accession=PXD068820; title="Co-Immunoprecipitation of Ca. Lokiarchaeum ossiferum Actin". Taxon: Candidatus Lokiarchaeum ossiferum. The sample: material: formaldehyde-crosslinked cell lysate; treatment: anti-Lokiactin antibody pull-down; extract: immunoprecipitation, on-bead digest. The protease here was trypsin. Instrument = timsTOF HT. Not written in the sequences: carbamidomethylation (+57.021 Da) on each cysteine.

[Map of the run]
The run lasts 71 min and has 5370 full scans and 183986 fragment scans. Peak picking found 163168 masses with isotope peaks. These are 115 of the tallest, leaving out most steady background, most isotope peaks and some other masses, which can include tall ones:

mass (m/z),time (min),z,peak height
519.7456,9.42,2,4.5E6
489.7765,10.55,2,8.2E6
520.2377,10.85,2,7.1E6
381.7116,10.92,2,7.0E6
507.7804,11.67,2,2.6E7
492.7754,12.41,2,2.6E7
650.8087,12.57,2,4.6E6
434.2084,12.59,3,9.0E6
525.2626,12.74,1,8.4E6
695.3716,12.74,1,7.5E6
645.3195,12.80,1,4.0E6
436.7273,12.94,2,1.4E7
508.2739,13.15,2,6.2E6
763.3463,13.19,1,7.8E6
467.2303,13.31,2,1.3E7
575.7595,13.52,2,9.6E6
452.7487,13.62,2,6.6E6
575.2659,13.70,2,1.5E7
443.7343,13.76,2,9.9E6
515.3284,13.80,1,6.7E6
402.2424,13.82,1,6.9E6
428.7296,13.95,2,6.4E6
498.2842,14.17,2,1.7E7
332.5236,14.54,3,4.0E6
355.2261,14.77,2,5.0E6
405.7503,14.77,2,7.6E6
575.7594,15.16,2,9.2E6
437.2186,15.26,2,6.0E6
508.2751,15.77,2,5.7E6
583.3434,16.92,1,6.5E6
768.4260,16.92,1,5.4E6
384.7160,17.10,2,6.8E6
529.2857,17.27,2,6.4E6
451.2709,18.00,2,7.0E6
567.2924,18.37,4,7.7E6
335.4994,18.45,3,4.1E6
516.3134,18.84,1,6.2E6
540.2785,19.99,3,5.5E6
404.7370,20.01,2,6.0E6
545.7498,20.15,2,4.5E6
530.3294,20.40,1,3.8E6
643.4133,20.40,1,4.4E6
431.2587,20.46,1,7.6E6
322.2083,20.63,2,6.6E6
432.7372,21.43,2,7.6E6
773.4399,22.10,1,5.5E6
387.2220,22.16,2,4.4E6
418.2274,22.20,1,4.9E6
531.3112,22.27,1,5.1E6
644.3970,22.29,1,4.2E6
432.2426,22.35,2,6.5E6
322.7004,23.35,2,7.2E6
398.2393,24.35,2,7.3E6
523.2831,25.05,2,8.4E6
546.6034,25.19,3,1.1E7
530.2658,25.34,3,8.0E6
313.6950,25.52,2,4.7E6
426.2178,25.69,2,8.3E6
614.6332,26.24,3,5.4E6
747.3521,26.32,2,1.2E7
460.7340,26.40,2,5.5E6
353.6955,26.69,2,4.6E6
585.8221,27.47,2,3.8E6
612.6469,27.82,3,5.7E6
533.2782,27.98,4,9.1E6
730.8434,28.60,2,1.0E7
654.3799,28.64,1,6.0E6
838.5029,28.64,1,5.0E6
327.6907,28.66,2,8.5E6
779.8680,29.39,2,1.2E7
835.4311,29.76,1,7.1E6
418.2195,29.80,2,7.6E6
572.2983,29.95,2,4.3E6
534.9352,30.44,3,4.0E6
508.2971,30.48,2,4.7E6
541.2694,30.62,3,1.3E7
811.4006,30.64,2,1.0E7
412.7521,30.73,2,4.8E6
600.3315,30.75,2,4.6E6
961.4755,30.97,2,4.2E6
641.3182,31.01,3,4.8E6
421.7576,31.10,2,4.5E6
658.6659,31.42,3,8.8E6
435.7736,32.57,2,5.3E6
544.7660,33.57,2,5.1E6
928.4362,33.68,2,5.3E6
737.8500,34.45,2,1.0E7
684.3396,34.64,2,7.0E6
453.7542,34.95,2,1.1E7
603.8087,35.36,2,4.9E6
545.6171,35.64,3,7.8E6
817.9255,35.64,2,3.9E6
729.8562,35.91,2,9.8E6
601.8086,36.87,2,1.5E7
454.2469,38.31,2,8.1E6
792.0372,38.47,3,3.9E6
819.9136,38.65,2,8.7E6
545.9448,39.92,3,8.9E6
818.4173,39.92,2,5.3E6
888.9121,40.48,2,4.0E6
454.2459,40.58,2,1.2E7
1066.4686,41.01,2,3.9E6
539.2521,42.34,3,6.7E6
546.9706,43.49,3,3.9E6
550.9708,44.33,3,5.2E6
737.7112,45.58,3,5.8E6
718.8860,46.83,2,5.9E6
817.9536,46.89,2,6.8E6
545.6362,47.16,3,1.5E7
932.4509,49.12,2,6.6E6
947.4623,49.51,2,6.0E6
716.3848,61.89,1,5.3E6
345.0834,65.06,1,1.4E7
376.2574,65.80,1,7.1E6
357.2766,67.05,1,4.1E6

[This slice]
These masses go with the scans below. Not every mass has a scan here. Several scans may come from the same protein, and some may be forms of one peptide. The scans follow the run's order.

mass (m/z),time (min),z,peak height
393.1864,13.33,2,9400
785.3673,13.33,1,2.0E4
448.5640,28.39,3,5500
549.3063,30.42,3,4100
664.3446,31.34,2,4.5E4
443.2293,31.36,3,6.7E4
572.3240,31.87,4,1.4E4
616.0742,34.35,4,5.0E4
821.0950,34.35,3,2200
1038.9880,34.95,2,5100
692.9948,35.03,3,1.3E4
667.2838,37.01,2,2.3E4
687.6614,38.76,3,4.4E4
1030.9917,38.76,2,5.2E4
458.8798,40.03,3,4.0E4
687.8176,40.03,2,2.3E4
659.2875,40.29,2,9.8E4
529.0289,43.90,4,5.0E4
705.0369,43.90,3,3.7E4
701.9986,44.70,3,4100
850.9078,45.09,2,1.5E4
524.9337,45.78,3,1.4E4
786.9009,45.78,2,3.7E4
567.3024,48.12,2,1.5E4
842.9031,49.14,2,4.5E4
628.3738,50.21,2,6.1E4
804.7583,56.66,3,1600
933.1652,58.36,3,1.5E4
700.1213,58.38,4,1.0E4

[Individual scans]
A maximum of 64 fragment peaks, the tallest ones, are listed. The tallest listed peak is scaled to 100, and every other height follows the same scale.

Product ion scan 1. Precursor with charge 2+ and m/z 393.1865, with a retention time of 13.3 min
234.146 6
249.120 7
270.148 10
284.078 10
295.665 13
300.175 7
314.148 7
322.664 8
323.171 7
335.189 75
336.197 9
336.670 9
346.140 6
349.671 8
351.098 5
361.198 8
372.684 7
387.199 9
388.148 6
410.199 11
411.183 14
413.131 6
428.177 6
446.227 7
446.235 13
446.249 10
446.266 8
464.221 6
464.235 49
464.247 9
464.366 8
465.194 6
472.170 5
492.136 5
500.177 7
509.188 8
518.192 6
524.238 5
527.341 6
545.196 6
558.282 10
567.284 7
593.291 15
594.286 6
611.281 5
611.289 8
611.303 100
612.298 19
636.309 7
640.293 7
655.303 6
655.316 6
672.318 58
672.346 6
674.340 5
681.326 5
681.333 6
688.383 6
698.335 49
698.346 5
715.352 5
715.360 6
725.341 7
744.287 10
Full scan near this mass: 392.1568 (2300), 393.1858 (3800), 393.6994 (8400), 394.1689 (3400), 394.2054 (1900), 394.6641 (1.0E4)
Matches: {"SSFETSK": "85%"}
From: ATP citrate synthase (NEF87_000072, A0ABY6HJT3)
Peak labels: 234.146 = y_2 | 335.189 = y_3 | 464.235 = y_4 | 611.303 = y_5 | 698.335 = y_6 | 349.671 = y_6^2 | 446.227 = y_4-18 | 593.291 = y_5-18 | 465.194 = int. SFET

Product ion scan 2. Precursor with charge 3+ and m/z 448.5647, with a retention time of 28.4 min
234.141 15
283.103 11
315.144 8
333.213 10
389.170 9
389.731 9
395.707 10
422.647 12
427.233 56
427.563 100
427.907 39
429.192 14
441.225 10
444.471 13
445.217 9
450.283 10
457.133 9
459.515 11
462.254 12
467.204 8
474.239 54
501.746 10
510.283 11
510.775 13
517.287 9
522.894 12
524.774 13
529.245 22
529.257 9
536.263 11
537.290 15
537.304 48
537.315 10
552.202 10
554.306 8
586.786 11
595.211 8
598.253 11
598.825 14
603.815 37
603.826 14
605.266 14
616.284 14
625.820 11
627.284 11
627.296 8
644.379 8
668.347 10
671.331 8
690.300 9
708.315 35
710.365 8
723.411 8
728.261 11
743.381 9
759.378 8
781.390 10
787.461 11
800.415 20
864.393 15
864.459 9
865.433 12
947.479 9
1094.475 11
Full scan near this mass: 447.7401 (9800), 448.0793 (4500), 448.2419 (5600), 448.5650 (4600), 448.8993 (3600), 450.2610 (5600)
Matches: {"M[Oxidation]YRPGSVGFVSK": "99%"}
From: ATP citrate synthase (NEF87_000072, A0ABY6HJT3)
Peak labels: 234.141 = y_2 | 333.213 = y_3 | 537.304 = y_5 | 723.411 = y_7 | 517.287 = y_10^2 | 598.825 = y_11^2 | 467.204 = b_3 | 708.315 = b_6 | 864.393 = b_8 | 690.300 = b_6-18 | 743.381 = b_7-64 | 427.233 = precursor-64^3

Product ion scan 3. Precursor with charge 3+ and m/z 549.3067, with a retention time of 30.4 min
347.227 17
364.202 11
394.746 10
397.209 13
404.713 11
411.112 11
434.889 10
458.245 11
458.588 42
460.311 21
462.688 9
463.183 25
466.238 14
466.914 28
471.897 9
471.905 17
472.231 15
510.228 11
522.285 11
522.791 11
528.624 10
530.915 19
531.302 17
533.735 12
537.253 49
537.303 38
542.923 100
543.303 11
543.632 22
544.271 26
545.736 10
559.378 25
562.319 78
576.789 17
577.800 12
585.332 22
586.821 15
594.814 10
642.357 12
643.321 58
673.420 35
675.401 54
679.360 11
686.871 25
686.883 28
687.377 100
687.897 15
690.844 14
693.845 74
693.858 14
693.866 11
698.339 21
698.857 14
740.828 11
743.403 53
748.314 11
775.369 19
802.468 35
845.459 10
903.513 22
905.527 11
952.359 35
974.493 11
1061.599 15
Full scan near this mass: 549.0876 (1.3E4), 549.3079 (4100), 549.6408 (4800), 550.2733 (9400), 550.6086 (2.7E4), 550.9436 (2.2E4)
Matches: {"KIGNTAGTTENVILSK": "99%"}
From: ATP citrate synthase (NEF87_000072, A0ABY6HJT3)
Peak labels: 347.227 = y_3 | 460.311 = y_4 | 559.378 = y_5 | 673.420 = y_6 | 802.468 = y_7 | 903.513 = y_8 | 1061.599 = y_10 | 531.302 = y_10^2 | 585.332 = b_6 | 642.357 = b_7 | 743.403 = b_8 | 544.271 = b_11^2 | 522.285 = y_10-18^2 | 522.791 = y_10-17^2 | 693.866 = y_14-18^2 | 543.303 = precursor-18^3 | 543.632 = precursor-17^3

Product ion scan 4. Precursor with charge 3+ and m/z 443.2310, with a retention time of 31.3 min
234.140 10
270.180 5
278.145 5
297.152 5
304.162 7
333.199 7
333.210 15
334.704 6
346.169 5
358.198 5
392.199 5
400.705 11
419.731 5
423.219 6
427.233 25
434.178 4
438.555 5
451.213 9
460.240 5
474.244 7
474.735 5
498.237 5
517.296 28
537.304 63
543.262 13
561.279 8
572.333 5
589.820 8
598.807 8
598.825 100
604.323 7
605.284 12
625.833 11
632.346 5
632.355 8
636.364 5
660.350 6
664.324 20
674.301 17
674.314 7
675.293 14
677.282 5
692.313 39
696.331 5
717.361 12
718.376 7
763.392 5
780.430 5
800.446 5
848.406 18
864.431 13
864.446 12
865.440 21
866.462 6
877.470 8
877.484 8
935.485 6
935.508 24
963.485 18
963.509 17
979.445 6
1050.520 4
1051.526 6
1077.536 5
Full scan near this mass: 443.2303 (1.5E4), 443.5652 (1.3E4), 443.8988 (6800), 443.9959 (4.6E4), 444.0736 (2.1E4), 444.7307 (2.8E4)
Relative to scan 2, the neutral mass is about 16.00 Da lighter. The peaks in common include that scan's y_3, y_5, y_10^2 and y_11^2. Shifted by that mass: that scan's b_3 to 451.213, b_6 to 692.313, b_8 to 848.406.
Matches: {"MYRPGSVGFVSK": "99%"}
From: ATP citrate synthase (NEF87_000072, A0ABY6HJT3)
Peak labels: 333.210 = y_3 | 537.304 = y_5 | 636.364 = y_6 | 780.430 = y_8 | 877.484 = y_9 | 517.296 = y_10^2 | 598.825 = y_11^2 | 451.213 = b_3 | 605.284 = b_5 | 692.313 = b_6 | 848.406 = b_8 | 498.237 = b_9^2 | 763.392 = y_8-17 | 589.820 = y_11-18^2 | 434.178 = b_3-17 | 674.314 = b_6-18 | 675.293 = b_6-17 | 1077.536 = b_10-17 | 423.219 = a_3 | 664.324 = a_6 | 474.244 = int. YRPG

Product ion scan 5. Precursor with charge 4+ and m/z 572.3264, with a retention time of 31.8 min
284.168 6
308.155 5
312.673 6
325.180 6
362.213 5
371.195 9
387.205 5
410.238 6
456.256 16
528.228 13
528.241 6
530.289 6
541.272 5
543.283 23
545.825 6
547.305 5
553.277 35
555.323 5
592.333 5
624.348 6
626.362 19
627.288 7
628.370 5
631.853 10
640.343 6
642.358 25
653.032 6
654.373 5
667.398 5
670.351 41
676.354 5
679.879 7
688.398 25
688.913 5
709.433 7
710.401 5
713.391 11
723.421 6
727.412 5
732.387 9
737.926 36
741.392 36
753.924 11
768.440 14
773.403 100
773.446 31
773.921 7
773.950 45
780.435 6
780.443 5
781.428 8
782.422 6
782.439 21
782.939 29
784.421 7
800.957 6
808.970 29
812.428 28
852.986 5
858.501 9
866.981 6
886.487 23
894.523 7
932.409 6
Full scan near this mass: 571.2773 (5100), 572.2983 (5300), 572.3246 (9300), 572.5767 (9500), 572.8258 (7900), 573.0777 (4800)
Matches: {"RETPSVAAVIRPTQGPAVATHK": "99%"}
From: ATP citrate synthase (NEF87_000072, A0ABY6HJT3)
Peak labels: 284.168 = y_2 | 456.256 = y_4 | 555.323 = y_5 | 626.362 = y_6 | 723.421 = y_7 | 362.213 = y_7^2 | 780.435 = y_8 | 631.853 = y_12^2 | 688.398 = y_13^2 | 737.926 = y_14^2 | 773.446 = y_15^2 | 808.970 = y_16^2 | 858.501 = y_17^2 | 387.205 = b_3 | 670.351 = b_6 | 741.392 = b_7 | 371.195 = b_7^2 | 812.428 = b_8 | 753.924 = b_14^2 | 782.439 = b_15^2 | 679.879 = y_13-17^2 | 553.277 = b_5-18 | 773.921 = b_15-17^2 | 642.358 = a_6 | 713.391 = a_7 | 773.950 = y_15^2 iso1 | 782.939 = b_15^2 iso1
Probable co-eluting peptide: EQIPESVDVK/2 at m/z 572.30, with 547.305 = y_5 | 676.354 = y_6 | 773.403 = y_7 | 886.487 = y_8

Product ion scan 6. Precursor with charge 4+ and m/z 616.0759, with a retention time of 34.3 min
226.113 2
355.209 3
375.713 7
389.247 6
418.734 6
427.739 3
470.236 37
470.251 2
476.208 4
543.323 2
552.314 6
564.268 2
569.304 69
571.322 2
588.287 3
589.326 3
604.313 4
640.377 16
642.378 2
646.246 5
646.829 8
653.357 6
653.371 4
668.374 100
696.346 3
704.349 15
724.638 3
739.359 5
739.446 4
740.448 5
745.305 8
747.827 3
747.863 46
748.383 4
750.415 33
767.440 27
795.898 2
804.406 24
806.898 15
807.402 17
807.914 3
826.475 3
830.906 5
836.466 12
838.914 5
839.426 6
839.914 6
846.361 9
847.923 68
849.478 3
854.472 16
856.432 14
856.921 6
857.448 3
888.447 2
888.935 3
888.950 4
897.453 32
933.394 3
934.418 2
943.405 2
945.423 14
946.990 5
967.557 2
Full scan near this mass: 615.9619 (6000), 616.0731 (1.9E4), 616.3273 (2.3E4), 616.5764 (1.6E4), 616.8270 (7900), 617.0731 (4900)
Matches: {"RPTDVVVSISDDRGDVPTYNKK": "99%"}
From: ATP citrate synthase (NEF87_000072, A0ABY6HJT3)
Peak labels: 389.247 = y_3 | 552.314 = y_4 | 653.357 = y_5 | 750.415 = y_6 | 375.713 = y_6^2 | 849.478 = y_7 | 589.326 = y_10^2 | 646.829 = y_11^2 | 704.349 = y_12^2 | 747.863 = y_13^2 | 804.406 = y_14^2 | 847.923 = y_15^2 | 897.453 = y_16^2 | 946.990 = y_17^2 | 355.209 = b_3 | 470.236 = b_4 | 569.304 = b_5 | 668.374 = b_6 | 767.440 = b_7 | 854.472 = b_8 | 427.739 = b_8^2 | 967.557 = b_9 | 806.898 = b_15^2 | 856.432 = b_16^2 | 739.359 = y_13-17^2 | 795.898 = y_14-17^2 | 838.914 = y_15-18^2 | 888.447 = y_16-18^2 | 888.935 = y_16-17^2 | 836.466 = b_8-18 | 418.734 = b_8-18^2 | 640.377 = a_6 | 739.446 = a_7 | 826.475 = a_8 | 604.313 = int. PTYNK | 807.402 = b_15^2 iso1 | 888.950 = y_16-18^2 iso1

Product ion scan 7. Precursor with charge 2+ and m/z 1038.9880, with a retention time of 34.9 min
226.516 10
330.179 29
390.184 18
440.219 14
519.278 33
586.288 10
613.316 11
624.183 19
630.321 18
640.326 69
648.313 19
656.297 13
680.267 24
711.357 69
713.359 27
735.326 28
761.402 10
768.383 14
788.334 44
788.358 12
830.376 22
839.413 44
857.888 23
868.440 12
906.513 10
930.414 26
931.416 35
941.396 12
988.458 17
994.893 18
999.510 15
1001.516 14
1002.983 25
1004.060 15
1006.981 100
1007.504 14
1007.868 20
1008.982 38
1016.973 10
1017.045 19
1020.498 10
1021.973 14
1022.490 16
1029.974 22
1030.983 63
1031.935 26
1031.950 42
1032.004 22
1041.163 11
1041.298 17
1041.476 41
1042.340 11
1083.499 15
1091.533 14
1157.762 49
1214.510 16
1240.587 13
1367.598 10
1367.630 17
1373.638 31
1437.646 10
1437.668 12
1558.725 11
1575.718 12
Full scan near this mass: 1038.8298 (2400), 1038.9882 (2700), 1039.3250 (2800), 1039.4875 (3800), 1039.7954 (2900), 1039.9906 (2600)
Matches: {"GLQFGHAGAM[Oxidation]AGSDLETAEAK": "99%"}
From: ATP citrate synthase (NEF87_000072, A0ABY6HJT3)
Peak labels: 519.278 = y_5 | 648.313 = y_6 | 761.402 = y_7 | 1020.498 = y_10 | 1091.533 = y_11 | 1437.646 = y_15 | 640.326 = b_6 | 711.357 = b_7 | 768.383 = b_8 | 839.413 = b_9 | 1558.725 = b_16 | 830.376 = b_17^2 | 930.414 = b_19^2 | 630.321 = y_6-18 | 1006.981 = precursor-64^2 | 1029.974 = precursor-18^2

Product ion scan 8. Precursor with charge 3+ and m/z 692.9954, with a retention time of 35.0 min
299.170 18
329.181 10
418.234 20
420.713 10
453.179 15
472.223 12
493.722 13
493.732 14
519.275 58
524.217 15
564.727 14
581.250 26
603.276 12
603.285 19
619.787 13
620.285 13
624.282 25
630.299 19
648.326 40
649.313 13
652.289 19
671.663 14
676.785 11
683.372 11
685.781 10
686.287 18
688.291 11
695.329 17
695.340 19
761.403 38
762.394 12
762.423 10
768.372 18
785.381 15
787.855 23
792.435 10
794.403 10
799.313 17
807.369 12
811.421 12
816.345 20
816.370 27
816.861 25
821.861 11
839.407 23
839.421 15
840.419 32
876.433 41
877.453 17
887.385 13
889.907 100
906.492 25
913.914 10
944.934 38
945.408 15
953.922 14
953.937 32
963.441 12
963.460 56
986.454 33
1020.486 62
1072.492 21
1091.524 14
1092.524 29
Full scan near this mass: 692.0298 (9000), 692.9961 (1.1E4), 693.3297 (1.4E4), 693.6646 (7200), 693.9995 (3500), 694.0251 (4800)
The same neutral mass as scan 7, in a different charge state and at about the same time. Shared peaks include that scan's b_8, b_9, y_5, y_6, y_7, y_10 and y_11.
Matches: {"GLQFGHAGAM[Oxidation]AGSDLETAEAK": "99%"}
From: ATP citrate synthase (NEF87_000072, A0ABY6HJT3)
Peak labels: 418.234 = y_4 | 519.275 = y_5 | 648.326 = y_6 | 761.403 = y_7 | 876.433 = y_8 | 963.460 = y_9 | 1020.486 = y_10 | 1091.524 = y_11 | 619.787 = y_12^2 | 787.855 = y_16^2 | 816.370 = y_17^2 | 889.907 = y_18^2 | 953.937 = y_19^2 | 299.170 = b_3 | 768.372 = b_8 | 839.421 = b_9 | 986.454 = b_10 | 493.732 = b_10^2 | 329.181 = y_3-18 | 630.299 = y_6-18 | 807.369 = y_17-18^2 | 944.934 = y_19-18^2 | 945.408 = y_19-17^2 | 821.861 = b_17-17^2 | 811.421 = a_9 | 671.663 = precursor-64^3 | 620.285 = y_12^2 iso1

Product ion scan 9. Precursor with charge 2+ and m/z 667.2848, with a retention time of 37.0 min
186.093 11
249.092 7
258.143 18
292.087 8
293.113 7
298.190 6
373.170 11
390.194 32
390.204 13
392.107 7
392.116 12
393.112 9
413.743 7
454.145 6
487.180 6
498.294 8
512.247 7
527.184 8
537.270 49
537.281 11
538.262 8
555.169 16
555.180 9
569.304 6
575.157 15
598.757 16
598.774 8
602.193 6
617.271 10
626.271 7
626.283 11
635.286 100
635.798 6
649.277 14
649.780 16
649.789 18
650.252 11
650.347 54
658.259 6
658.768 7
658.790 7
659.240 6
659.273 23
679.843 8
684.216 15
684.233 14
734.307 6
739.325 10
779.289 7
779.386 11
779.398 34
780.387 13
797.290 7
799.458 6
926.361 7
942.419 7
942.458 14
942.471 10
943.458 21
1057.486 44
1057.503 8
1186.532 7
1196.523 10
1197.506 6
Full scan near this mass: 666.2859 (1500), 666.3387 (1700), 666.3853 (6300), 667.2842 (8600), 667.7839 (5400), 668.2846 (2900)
Matches: {"M[Oxidation]EDYELFNEK": "99%"}
From: ATP citrate synthase (NEF87_000072, A0ABY6HJT3)
Peak labels: 390.194 = y_3 | 537.270 = y_4 | 650.347 = y_5 | 779.398 = y_6 | 390.204 = y_6^2 | 942.458 = y_7 | 1057.486 = y_8 | 1186.532 = y_9 | 392.116 = b_3 | 555.180 = b_4 | 684.216 = b_5 | 797.290 = b_6 | 258.143 = y_2-18 | 373.170 = y_3-17 | 779.289 = b_6-18 | 926.361 = b_7-18 | 249.092 = a_2 | 527.184 = a_4 | 635.286 = precursor-64^2 | 658.768 = precursor-17^2

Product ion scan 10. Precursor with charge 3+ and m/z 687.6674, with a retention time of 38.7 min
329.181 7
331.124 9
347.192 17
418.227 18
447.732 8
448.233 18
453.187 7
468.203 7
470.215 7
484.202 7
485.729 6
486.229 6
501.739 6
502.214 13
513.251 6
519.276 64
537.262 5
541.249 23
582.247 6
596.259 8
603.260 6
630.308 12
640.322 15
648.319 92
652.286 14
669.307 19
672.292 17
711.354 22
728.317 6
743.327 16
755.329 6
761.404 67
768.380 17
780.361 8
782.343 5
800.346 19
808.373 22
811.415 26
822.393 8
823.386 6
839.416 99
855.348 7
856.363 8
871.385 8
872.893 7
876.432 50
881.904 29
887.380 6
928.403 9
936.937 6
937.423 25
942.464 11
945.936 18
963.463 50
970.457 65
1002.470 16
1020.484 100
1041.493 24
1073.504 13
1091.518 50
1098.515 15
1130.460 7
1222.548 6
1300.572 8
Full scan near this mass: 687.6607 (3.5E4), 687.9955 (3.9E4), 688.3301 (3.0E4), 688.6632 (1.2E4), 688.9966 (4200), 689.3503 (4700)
Relative to scan 7, this peptide measures about 15.98 Da lighter. The peaks in common include scan 7's b_7, b_8, b_9, y_5, y_6, y_7, y_10 and y_11.
Matches: {"GLQFGHAGAMAGSDLETAEAK": "99%"}
From: ATP citrate synthase (NEF87_000072, A0ABY6HJT3)
Peak labels: 347.192 = y_3 | 418.227 = y_4 | 519.276 = y_5 | 648.319 = y_6 | 761.404 = y_7 | 876.432 = y_8 | 963.463 = y_9 | 1020.484 = y_10 | 1091.518 = y_11 | 808.373 = y_17^2 | 881.904 = y_18^2 | 945.936 = y_19^2 | 1002.470 = y_20^2 | 640.322 = b_6 | 711.354 = b_7 | 768.380 = b_8 | 839.416 = b_9 | 970.457 = b_10 | 485.729 = b_10^2 | 1041.493 = b_11 | 1098.515 = b_12 | 1300.572 = b_14 | 329.181 = y_3-18 | 630.308 = y_6-18 | 501.739 = y_10-18^2 | 1073.504 = y_11-18 | 537.262 = y_11-18^2 | 872.893 = y_18-18^2 | 936.937 = y_19-18^2 | 937.423 = y_19-17^2 | 541.249 = b_12-17^2 | 811.415 = a_9 | 942.464 = a_10 | 331.124 = int. AGSD | 470.215 = int. QFGH | 486.229 = b_10^2 iso1

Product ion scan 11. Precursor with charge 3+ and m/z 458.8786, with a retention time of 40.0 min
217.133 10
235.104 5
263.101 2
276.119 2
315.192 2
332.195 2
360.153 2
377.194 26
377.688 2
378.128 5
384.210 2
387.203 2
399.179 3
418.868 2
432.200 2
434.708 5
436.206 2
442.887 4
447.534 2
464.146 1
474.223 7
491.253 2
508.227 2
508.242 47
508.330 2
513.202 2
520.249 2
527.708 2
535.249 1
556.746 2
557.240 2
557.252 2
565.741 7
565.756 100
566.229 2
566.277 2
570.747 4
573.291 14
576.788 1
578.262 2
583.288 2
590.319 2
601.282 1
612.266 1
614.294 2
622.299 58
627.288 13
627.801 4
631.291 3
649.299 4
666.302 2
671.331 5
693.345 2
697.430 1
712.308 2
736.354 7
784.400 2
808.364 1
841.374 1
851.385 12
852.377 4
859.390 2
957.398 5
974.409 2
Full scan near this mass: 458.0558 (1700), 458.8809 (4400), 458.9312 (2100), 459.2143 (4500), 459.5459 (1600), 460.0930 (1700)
Matches: {"MIDFDYVCRR": "99%"}
From: ATP citrate synthase (NEF87_000072, A0ABY6HJT3)
Peak labels: 491.253 = y_3 | 590.319 = y_4 | 377.194 = y_5^2 | 434.708 = y_6^2 | 508.242 = y_7^2 | 565.756 = y_8^2 | 622.299 = y_9^2 | 474.223 = y_3-17 | 573.291 = y_4-17 | 736.354 = y_5-17 | 851.385 = y_6-17 | 556.746 = y_8-18^2 | 557.240 = y_8-17^2 | 263.101 = int. DF | 378.128 = int. DFD | 557.252 = y_8-18^2 iso1

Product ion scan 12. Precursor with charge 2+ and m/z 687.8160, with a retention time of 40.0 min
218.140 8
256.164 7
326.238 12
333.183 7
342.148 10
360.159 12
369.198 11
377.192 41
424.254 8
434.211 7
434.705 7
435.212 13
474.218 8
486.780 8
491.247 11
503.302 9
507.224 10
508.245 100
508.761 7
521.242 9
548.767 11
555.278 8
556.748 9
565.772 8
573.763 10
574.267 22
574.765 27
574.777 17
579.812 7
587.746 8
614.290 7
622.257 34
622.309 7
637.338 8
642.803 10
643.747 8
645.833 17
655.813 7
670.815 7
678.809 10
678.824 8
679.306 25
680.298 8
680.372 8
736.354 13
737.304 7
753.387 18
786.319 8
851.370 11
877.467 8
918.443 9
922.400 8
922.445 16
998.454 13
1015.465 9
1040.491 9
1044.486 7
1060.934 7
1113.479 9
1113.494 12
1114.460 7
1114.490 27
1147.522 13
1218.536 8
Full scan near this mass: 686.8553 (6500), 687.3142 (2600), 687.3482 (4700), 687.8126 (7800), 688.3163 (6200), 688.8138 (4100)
Same neutral mass as scan 11, in a different charge state and at about the same time. The peaks in common include that scan's y_3, y_5^2, y_6^2, y_7^2 and y_9^2.
Matches: {"MIDFDYVCRR": "95%"}
From: ATP citrate synthase (NEF87_000072, A0ABY6HJT3)
Peak labels: 491.247 = y_3 | 753.387 = y_5 | 377.192 = y_5^2 | 434.705 = y_6^2 | 1015.465 = y_7 | 508.245 = y_7^2 | 622.309 = y_9^2 | 360.159 = b_3 | 507.224 = b_4 | 622.257 = b_5 | 474.218 = y_3-17 | 736.354 = y_5-17 | 851.370 = y_6-17 | 998.454 = y_7-17 | 1113.479 = y_8-17 | 556.748 = y_8-18^2 | 342.148 = b_3-18 | 678.809 = precursor-18^2 | 679.306 = precursor-17^2

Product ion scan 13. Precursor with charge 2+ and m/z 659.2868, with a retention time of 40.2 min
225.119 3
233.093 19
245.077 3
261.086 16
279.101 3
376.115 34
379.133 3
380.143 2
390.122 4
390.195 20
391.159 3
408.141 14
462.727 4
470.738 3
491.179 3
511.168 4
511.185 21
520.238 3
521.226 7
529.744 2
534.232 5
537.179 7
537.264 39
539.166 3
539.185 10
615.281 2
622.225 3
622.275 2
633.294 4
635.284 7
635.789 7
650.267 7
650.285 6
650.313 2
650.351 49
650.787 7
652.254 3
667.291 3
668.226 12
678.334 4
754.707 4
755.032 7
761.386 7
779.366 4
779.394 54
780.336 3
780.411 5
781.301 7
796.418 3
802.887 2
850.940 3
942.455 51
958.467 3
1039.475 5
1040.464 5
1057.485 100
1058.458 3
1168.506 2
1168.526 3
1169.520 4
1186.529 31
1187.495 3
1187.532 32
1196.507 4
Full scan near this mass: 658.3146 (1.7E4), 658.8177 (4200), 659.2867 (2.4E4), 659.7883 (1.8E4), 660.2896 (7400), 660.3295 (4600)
Relative to scan 9, the neutral mass is about 16.00 Da lighter. Recurring here: scan 9's y_3, y_4, y_5, y_6, y_7, y_8 and y_9. Moved by the same mass: scan 9's b_3 to 376.115, b_4 to 539.185, b_5 to 668.226, b_6 to 781.301.
Matches: {"MEDYELFNEK": "99%"}
From: ATP citrate synthase (NEF87_000072, A0ABY6HJT3)
Peak labels: 390.195 = y_3 | 537.264 = y_4 | 650.351 = y_5 | 779.394 = y_6 | 942.455 = y_7 | 1057.485 = y_8 | 1186.529 = y_9 | 261.086 = b_2 | 376.115 = b_3 | 539.185 = b_4 | 668.226 = b_5 | 781.301 = b_6 | 520.238 = y_4-17 | 761.386 = y_6-18 | 462.727 = y_7-18^2 | 1039.475 = y_8-18 | 1040.464 = y_8-17 | 1168.506 = y_9-18 | 1169.520 = y_9-17 | 233.093 = a_2 | 511.185 = a_4 | 650.285 = precursor-18^2 | 245.077 = int. ED | 391.159 = int. FNE | 408.141 = int. EDY | 521.226 = int. DYEL | 537.179 = int. EDYE | 650.787 = precursor-18^2 iso1 | 1187.532 = y_9 iso1

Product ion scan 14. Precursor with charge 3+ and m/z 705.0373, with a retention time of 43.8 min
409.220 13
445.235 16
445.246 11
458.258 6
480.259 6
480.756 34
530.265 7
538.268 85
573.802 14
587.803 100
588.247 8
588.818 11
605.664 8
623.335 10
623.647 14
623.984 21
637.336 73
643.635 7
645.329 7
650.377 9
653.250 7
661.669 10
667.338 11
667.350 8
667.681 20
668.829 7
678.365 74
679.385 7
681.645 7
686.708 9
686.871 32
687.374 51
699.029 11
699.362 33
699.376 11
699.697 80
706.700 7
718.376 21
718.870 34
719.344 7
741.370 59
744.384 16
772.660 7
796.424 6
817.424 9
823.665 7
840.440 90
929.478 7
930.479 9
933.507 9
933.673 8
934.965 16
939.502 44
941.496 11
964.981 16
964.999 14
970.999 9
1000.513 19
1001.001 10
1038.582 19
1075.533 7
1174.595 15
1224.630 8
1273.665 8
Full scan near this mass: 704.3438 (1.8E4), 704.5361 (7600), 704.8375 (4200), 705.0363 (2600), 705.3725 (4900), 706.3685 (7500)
Matches: {"LAAERHPNADVVVNFASFR": "99%"}
From: ATP citrate synthase (NEF87_000072, A0ABY6HJT3)
Peak labels: 409.220 = y_3 | 480.259 = y_4 | 741.370 = y_6 | 840.440 = y_7 | 939.502 = y_8 | 1038.582 = y_9 | 1224.630 = y_11 | 718.376 = y_13^2 | 929.478 = y_16^2 | 964.981 = y_17^2 | 1000.513 = y_18^2 | 667.338 = y_18^3 | 678.365 = b_6 | 445.235 = b_8^2 | 480.756 = b_9^2 | 1075.533 = b_10 | 538.268 = b_10^2 | 1174.595 = b_11 | 587.803 = b_11^2 | 1273.665 = b_12 | 637.336 = b_12^2 | 686.871 = b_13^2 | 817.424 = b_15^2 | 650.377 = a_6 | 699.029 = precursor-18^3 | 699.362 = precursor-17^3 | 687.374 = b_13^2 iso1 | 699.697 = precursor-17^3 iso1

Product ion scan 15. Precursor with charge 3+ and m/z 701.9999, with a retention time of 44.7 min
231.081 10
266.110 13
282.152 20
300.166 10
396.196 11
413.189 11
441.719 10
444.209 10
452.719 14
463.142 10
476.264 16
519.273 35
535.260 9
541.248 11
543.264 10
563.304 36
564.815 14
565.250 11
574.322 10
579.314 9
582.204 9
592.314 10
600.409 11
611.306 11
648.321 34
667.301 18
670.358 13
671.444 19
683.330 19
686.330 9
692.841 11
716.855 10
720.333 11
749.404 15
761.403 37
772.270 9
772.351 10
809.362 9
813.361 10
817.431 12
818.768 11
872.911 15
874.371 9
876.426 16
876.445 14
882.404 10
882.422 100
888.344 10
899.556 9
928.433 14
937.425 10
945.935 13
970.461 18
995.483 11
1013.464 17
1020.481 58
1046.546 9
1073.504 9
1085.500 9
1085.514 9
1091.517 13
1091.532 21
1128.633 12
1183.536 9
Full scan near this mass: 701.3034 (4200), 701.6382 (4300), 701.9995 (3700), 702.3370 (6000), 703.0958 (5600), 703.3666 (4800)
Matches: {"[Carbamyl]-GLQFGHAGAMAGSDLETAEAK": "35%"}
From: ATP citrate synthase (NEF87_000072, A0ABY6HJT3), if the peptide is right
Peak labels: 519.273 = y_5 | 648.321 = y_6 | 761.403 = y_7 | 876.426 = y_8 | 1020.481 = y_10 | 1091.517 = y_11 | 945.935 = y_19^2 | 683.330 = b_6 | 882.422 = b_9 | 441.719 = b_9^2 | 1013.464 = b_10 | 1073.504 = y_11-18 | 667.301 = y_14-17^2 | 872.911 = y_18-18^2 | 937.425 = y_19-17^2 | 720.333 = b_15-17^2

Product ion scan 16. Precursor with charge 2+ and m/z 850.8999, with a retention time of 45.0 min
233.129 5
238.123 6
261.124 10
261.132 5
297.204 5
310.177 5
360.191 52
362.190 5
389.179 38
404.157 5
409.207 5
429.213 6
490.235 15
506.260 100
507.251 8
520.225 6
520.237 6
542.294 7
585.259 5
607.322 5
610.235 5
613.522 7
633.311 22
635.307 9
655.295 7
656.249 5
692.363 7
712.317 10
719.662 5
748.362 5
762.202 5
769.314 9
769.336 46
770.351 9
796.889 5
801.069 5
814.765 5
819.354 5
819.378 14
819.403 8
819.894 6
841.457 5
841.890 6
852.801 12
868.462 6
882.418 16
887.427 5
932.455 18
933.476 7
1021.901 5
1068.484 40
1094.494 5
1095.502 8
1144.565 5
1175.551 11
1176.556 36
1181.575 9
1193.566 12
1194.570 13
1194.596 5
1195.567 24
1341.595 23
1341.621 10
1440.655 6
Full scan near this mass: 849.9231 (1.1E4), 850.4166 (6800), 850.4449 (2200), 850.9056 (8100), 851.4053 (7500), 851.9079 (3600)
Matches: {"M[Oxidation]LVCLGEIGGTDEYK": "99%"}
From: ATP citrate synthase (NEF87_000072, A0ABY6HJT3)
Peak labels: 310.177 = y_2 | 655.295 = y_5 | 712.317 = y_6 | 769.336 = y_7 | 882.418 = y_8 | 1068.484 = y_10 | 1181.575 = y_11 | 1341.595 = y_12 | 1440.655 = y_13 | 261.124 = b_2 | 360.191 = b_3 | 520.225 = b_4 | 633.311 = b_5 | 819.378 = b_7 | 932.455 = b_8 | 868.462 = b_8-64 | 233.129 = a_2 | 841.890 = precursor-18^2

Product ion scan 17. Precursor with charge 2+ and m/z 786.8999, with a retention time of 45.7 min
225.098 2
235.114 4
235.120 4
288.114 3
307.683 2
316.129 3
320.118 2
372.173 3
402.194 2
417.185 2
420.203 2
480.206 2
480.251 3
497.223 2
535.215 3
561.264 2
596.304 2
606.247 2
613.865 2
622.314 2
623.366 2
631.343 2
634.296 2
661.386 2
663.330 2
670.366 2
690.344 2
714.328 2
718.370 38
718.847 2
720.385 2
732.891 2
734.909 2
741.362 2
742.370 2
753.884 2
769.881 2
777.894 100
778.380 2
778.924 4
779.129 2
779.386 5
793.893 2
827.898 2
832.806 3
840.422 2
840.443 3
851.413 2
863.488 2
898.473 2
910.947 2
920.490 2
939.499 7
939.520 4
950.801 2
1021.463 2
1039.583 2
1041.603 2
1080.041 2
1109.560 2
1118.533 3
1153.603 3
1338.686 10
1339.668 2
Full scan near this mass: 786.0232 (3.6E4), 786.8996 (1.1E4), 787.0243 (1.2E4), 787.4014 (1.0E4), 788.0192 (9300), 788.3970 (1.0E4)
Against scan 14, this peptide measures about 540.30 Da lighter. Recurring here: that scan's y_4, y_6, y_7, y_8 and y_13^2. Shifted by that mass: scan 14's b_11 to 634.296 (b_6 here).
Matches: {"HPNADVVVNFASFR": "99%"}
From: ATP citrate synthase (NEF87_000072, A0ABY6HJT3)
Peak labels: 480.251 = y_4 | 741.362 = y_6 | 840.443 = y_7 | 939.499 = y_8 | 1153.603 = y_10 | 1338.686 = y_12 | 718.370 = y_13^2 | 235.120 = b_2 | 420.203 = b_4 | 634.296 = b_6 | 402.194 = b_4-18 | 777.894 = precursor-18^2 | 778.380 = precursor-17^2 | 596.304 = int. PNADVV

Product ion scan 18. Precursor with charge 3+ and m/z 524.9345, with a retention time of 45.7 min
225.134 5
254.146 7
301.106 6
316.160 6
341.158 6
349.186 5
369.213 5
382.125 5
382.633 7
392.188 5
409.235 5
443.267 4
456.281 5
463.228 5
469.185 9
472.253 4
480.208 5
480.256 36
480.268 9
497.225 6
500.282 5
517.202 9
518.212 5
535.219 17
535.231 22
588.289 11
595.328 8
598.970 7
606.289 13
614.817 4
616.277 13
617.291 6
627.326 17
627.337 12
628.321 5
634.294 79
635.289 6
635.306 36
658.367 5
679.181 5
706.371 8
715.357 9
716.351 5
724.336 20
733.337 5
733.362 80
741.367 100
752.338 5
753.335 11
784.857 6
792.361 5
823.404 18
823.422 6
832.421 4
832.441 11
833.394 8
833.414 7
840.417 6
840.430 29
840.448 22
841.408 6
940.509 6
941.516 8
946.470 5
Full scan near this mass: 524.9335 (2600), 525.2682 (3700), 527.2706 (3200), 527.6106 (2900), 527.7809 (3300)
Same neutral mass as scan 17, in a different charge state and at about the same time. The peaks in common include that scan's b_6, y_4, y_6 and y_7.
Matches: {"HPNADVVVNFASFR": "90%"}
From: ATP citrate synthase (NEF87_000072, A0ABY6HJT3)
Peak labels: 480.256 = y_4 | 627.326 = y_5 | 741.367 = y_6 | 840.430 = y_7 | 535.231 = b_5 | 634.294 = b_6 | 733.362 = b_7 | 832.421 = b_8 | 946.470 = b_9 | 392.188 = y_3-17 | 463.228 = y_4-17 | 724.336 = y_6-17 | 823.404 = y_7-17 | 616.277 = b_6-18 | 715.357 = b_7-18

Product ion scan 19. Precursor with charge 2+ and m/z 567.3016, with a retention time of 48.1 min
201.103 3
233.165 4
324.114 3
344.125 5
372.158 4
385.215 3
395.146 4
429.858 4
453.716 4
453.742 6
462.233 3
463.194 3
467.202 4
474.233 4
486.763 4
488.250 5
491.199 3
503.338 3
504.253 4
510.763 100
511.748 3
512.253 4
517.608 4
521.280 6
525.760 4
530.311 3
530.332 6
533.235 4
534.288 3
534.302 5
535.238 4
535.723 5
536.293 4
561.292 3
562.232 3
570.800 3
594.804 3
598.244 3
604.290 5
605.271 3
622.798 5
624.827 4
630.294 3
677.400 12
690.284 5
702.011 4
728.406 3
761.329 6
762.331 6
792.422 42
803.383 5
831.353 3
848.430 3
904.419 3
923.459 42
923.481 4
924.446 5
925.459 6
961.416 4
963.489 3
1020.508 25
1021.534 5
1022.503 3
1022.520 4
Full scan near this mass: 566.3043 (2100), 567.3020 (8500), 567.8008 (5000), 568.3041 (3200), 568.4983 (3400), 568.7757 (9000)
Matches: {"IPMDFAQALK": "99%"}
From: ATP citrate synthase (NEF87_000072, A0ABY6HJT3)
Peak labels: 530.332 = y_5 | 677.400 = y_6 | 792.422 = y_7 | 923.459 = y_8 | 462.233 = y_8^2 | 1020.508 = y_9 | 510.763 = y_9^2 | 604.290 = b_5 | 803.383 = b_7 | 453.716 = y_8-17^2 | 344.125 = int. PMD | 491.199 = int. PMDF | 562.232 = int. PMDFA

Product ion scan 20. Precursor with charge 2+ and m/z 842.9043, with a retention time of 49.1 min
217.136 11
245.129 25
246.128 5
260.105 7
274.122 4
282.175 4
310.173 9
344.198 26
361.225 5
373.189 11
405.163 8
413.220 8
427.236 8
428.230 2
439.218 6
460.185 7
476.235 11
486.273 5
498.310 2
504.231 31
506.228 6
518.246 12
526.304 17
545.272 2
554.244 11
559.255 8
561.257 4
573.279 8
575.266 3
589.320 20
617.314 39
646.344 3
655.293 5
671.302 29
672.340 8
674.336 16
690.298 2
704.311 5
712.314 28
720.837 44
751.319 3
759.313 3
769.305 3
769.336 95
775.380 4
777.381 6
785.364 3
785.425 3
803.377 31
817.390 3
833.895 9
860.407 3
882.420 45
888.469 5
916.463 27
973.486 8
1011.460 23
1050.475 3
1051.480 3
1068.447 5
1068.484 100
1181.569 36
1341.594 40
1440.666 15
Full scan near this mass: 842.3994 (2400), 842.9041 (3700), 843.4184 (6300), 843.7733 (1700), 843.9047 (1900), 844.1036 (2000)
Compared with scan 16, the neutral mass is about 15.99 Da lighter. The peaks in common include scan 16's y_5, y_6, y_7, y_8, y_10, y_11, y_12 and y_13. Moved by the same mass: scan 16's b_2 to 245.129, b_3 to 344.198, b_4 to 504.231, b_5 to 617.314, b_7 to 803.377.
Matches: {"MLVCLGEIGGTDEYK": "99%"}
From: ATP citrate synthase (NEF87_000072, A0ABY6HJT3)
Peak labels: 310.173 = y_2 | 439.218 = y_3 | 554.244 = y_4 | 655.293 = y_5 | 712.314 = y_6 | 769.336 = y_7 | 882.420 = y_8 | 1011.460 = y_9 | 1068.484 = y_10 | 1181.569 = y_11 | 1341.594 = y_12 | 671.302 = y_12^2 | 1440.666 = y_13 | 720.837 = y_13^2 | 777.381 = y_14^2 | 245.129 = b_2 | 344.198 = b_3 | 504.231 = b_4 | 617.314 = b_5 | 674.336 = b_6 | 803.377 = b_7 | 916.463 = b_8 | 973.486 = b_9 | 751.319 = y_7-18 | 1050.475 = y_10-18 | 785.364 = b_7-18 | 217.136 = a_2 | 476.235 = a_4 | 589.320 = a_5 | 646.344 = a_6 | 775.380 = a_7 | 888.469 = a_8 | 833.895 = precursor-18^2 | 246.128 = int. CL-28 | 260.105 = int. VC | 274.122 = int. CL | 373.189 = int. LVC | 460.185 = int. CLGE | 486.273 = int. LVCL | 1051.480 = y_10-18 iso1

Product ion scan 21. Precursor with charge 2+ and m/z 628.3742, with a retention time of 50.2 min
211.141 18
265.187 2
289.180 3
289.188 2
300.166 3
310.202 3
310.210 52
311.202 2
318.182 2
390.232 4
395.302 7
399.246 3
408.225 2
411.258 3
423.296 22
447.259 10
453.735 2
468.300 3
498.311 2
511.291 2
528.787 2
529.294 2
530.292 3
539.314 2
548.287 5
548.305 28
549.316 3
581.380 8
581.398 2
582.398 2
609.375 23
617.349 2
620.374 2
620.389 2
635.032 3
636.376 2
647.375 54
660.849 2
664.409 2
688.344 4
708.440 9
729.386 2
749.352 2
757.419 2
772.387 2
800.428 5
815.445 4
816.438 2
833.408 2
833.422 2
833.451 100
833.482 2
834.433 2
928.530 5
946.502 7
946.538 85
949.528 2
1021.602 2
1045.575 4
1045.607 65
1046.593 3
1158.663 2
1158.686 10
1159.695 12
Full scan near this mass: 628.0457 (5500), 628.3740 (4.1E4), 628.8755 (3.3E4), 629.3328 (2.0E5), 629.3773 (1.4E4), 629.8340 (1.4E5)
Matches: {"PLVIWVTGTAAK": "99%"}
From: ATP citrate synthase (NEF87_000072, A0ABY6HJT3)
Peak labels: 289.188 = y_3 | 390.232 = y_4 | 447.259 = y_5 | 548.305 = y_6 | 647.375 = y_7 | 833.451 = y_8 | 946.538 = y_9 | 1045.607 = y_10 | 1158.686 = y_11 | 211.141 = b_2 | 310.210 = b_3 | 423.296 = b_4 | 609.375 = b_5 | 708.440 = b_6 | 530.292 = y_6-18 | 815.445 = y_8-18 | 816.438 = y_8-17 | 408.225 = y_8-18^2 | 928.530 = y_9-18 | 395.302 = a_4 | 581.380 = a_5 | 498.311 = int. VIWV | 1159.695 = y_11 iso1

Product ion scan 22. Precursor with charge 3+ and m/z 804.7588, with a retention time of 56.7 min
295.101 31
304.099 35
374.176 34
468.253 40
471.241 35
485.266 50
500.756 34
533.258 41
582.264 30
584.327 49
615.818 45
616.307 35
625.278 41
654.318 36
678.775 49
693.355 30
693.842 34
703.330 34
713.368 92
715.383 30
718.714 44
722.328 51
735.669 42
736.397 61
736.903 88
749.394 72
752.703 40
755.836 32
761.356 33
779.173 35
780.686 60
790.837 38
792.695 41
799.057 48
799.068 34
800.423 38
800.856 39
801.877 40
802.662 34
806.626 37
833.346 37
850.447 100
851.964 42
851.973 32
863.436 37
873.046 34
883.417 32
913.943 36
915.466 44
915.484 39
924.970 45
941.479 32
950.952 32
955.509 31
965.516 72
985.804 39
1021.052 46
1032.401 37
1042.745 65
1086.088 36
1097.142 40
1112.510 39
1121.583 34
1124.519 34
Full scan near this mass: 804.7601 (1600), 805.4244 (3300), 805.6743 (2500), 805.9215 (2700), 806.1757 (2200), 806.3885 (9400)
Matches: {"IEEIVEVEPPKIPM[Oxidation]DFAQALK": "90%"}
From: ATP citrate synthase (NEF87_000072, A0ABY6HJT3)
Peak labels: 736.397 = y_13^2 | 850.447 = y_15^2 | 1021.052 = y_18^2 | 584.327 = b_5 | 713.368 = b_6 | 941.479 = b_8 | 955.509 = y_17-18^2 | 736.903 = y_13^2 iso1

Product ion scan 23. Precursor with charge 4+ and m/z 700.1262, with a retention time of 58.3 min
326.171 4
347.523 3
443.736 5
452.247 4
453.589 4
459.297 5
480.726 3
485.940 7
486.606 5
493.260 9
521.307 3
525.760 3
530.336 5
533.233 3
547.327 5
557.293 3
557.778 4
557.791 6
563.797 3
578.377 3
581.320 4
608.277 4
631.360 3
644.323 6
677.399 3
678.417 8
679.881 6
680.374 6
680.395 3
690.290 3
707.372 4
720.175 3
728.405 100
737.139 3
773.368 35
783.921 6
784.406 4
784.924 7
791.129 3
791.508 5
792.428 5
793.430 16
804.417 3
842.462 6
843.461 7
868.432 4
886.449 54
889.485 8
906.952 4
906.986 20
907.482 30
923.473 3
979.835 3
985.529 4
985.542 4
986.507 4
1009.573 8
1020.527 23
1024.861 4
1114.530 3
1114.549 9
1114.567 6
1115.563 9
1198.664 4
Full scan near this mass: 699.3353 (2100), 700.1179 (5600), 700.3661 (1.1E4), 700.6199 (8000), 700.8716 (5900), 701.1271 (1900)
Relative to scan 19, this peptide measures about 1663.89 Da heavier. Recurring here: that scan's y_5, y_6, y_7, y_8 and y_9.
Matches: {"SEGKIEEIVEVEPPKIPMDFAQALK": "99%"}
From: ATP citrate synthase (NEF87_000072, A0ABY6HJT3)
Peak labels: 459.297 = y_4 | 530.336 = y_5 | 677.399 = y_6 | 792.428 = y_7 | 923.473 = y_8 | 1020.527 = y_9 | 631.360 = y_11^2 | 679.881 = y_12^2 | 453.589 = y_12^3 | 728.405 = y_13^2 | 485.940 = y_13^3 | 842.462 = y_15^2 | 906.986 = y_16^2 | 1198.664 = y_21^2 | 644.323 = b_6 | 773.368 = b_7 | 886.449 = b_8 | 443.736 = b_8^2 | 985.529 = b_9 | 493.260 = b_9^2 | 1114.567 = b_10 | 557.791 = b_10^2 | 889.485 = b_16^2 | 783.921 = y_14-18^2 | 784.406 = y_14-17^2 | 868.432 = b_8-18 | 326.171 = int. VEP | 690.290 = int. PMDFAQ | 907.482 = y_16^2 iso1

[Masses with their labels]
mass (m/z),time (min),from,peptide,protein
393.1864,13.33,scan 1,SSFETSK,ATP citrate synthase (A0ABY6HJT3)
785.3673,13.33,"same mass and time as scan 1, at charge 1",SSFETSK,ATP citrate synthase (A0ABY6HJT3)
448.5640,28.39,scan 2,M[Oxidation]YRPGSVGFVSK,ATP citrate synthase (A0ABY6HJT3)
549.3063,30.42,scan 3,KIGNTAGTTENVILSK,ATP citrate synthase (A0ABY6HJT3)
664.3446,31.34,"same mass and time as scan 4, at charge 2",MYRPGSVGFVSK,ATP citrate synthase (A0ABY6HJT3)
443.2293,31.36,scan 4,MYRPGSVGFVSK,ATP citrate synthase (A0ABY6HJT3)
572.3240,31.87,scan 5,RETPSVAAVIRPTQGPAVATHK,ATP citrate synthase (A0ABY6HJT3)
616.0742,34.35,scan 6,RPTDVVVSISDDRGDVPTYNKK,ATP citrate synthase (A0ABY6HJT3)
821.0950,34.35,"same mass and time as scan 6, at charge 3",RPTDVVVSISDDRGDVPTYNKK,ATP citrate synthase (A0ABY6HJT3)
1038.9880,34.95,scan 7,GLQFGHAGAM[Oxidation]AGSDLETAEAK,ATP citrate synthase (A0ABY6HJT3)
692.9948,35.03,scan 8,GLQFGHAGAM[Oxidation]AGSDLETAEAK,ATP citrate synthase (A0ABY6HJT3)
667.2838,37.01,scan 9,M[Oxidation]EDYELFNEK,ATP citrate synthase (A0ABY6HJT3)
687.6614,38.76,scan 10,GLQFGHAGAMAGSDLETAEAK,ATP citrate synthase (A0ABY6HJT3)
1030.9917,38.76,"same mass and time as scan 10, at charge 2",GLQFGHAGAMAGSDLETAEAK,ATP citrate synthase (A0ABY6HJT3)
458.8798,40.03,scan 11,MIDFDYVCRR,ATP citrate synthase (A0ABY6HJT3)
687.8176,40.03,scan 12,MIDFDYVCRR,ATP citrate synthase (A0ABY6HJT3)
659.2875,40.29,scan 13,MEDYELFNEK,ATP citrate synthase (A0ABY6HJT3)
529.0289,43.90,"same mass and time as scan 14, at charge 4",LAAERHPNADVVVNFASFR,ATP citrate synthase (A0ABY6HJT3)
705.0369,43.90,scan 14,LAAERHPNADVVVNFASFR,ATP citrate synthase (A0ABY6HJT3)
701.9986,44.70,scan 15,[Carbamyl]-GLQFGHAGAMAGSDLETAEAK (only a guess),"ATP citrate synthase (A0ABY6HJT3), if the peptide is right"
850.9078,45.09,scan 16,M[Oxidation]LVCLGEIGGTDEYK,ATP citrate synthase (A0ABY6HJT3)
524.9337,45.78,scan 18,HPNADVVVNFASFR,ATP citrate synthase (A0ABY6HJT3)
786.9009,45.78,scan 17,HPNADVVVNFASFR,ATP citrate synthase (A0ABY6HJT3)
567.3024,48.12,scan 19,IPMDFAQALK,ATP citrate synthase (A0ABY6HJT3)
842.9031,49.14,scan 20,MLVCLGEIGGTDEYK,ATP citrate synthase (A0ABY6HJT3)
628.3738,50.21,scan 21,PLVIWVTGTAAK,ATP citrate synthase (A0ABY6HJT3)
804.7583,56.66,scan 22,IEEIVEVEPPKIPM[Oxidation]DFAQALK,ATP citrate synthase (A0ABY6HJT3)
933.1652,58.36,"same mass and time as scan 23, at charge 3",SEGKIEEIVEVEPPKIPMDFAQALK,ATP citrate synthase (A0ABY6HJT3)
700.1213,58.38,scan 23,SEGKIEEIVEVEPPKIPMDFAQALK,ATP citrate synthase (A0ABY6HJT3)

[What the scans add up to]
- Scans 1, 2, 3, 4, 5, 6, 7, 8, 9, 10, 11, 12, 13, 14, 16, 17, 18, 19, 20, 21, 22 and 23: 15 peptides of ATP citrate synthase (NEF87_000072, A0ABY6HJT3). These scans cover residues 1-10, 26-56, 74-99, 151-178, 228-242, 255-266, 271-291, 322-346 and 352-373 of its 610 residues. Scan 15 may belong here too.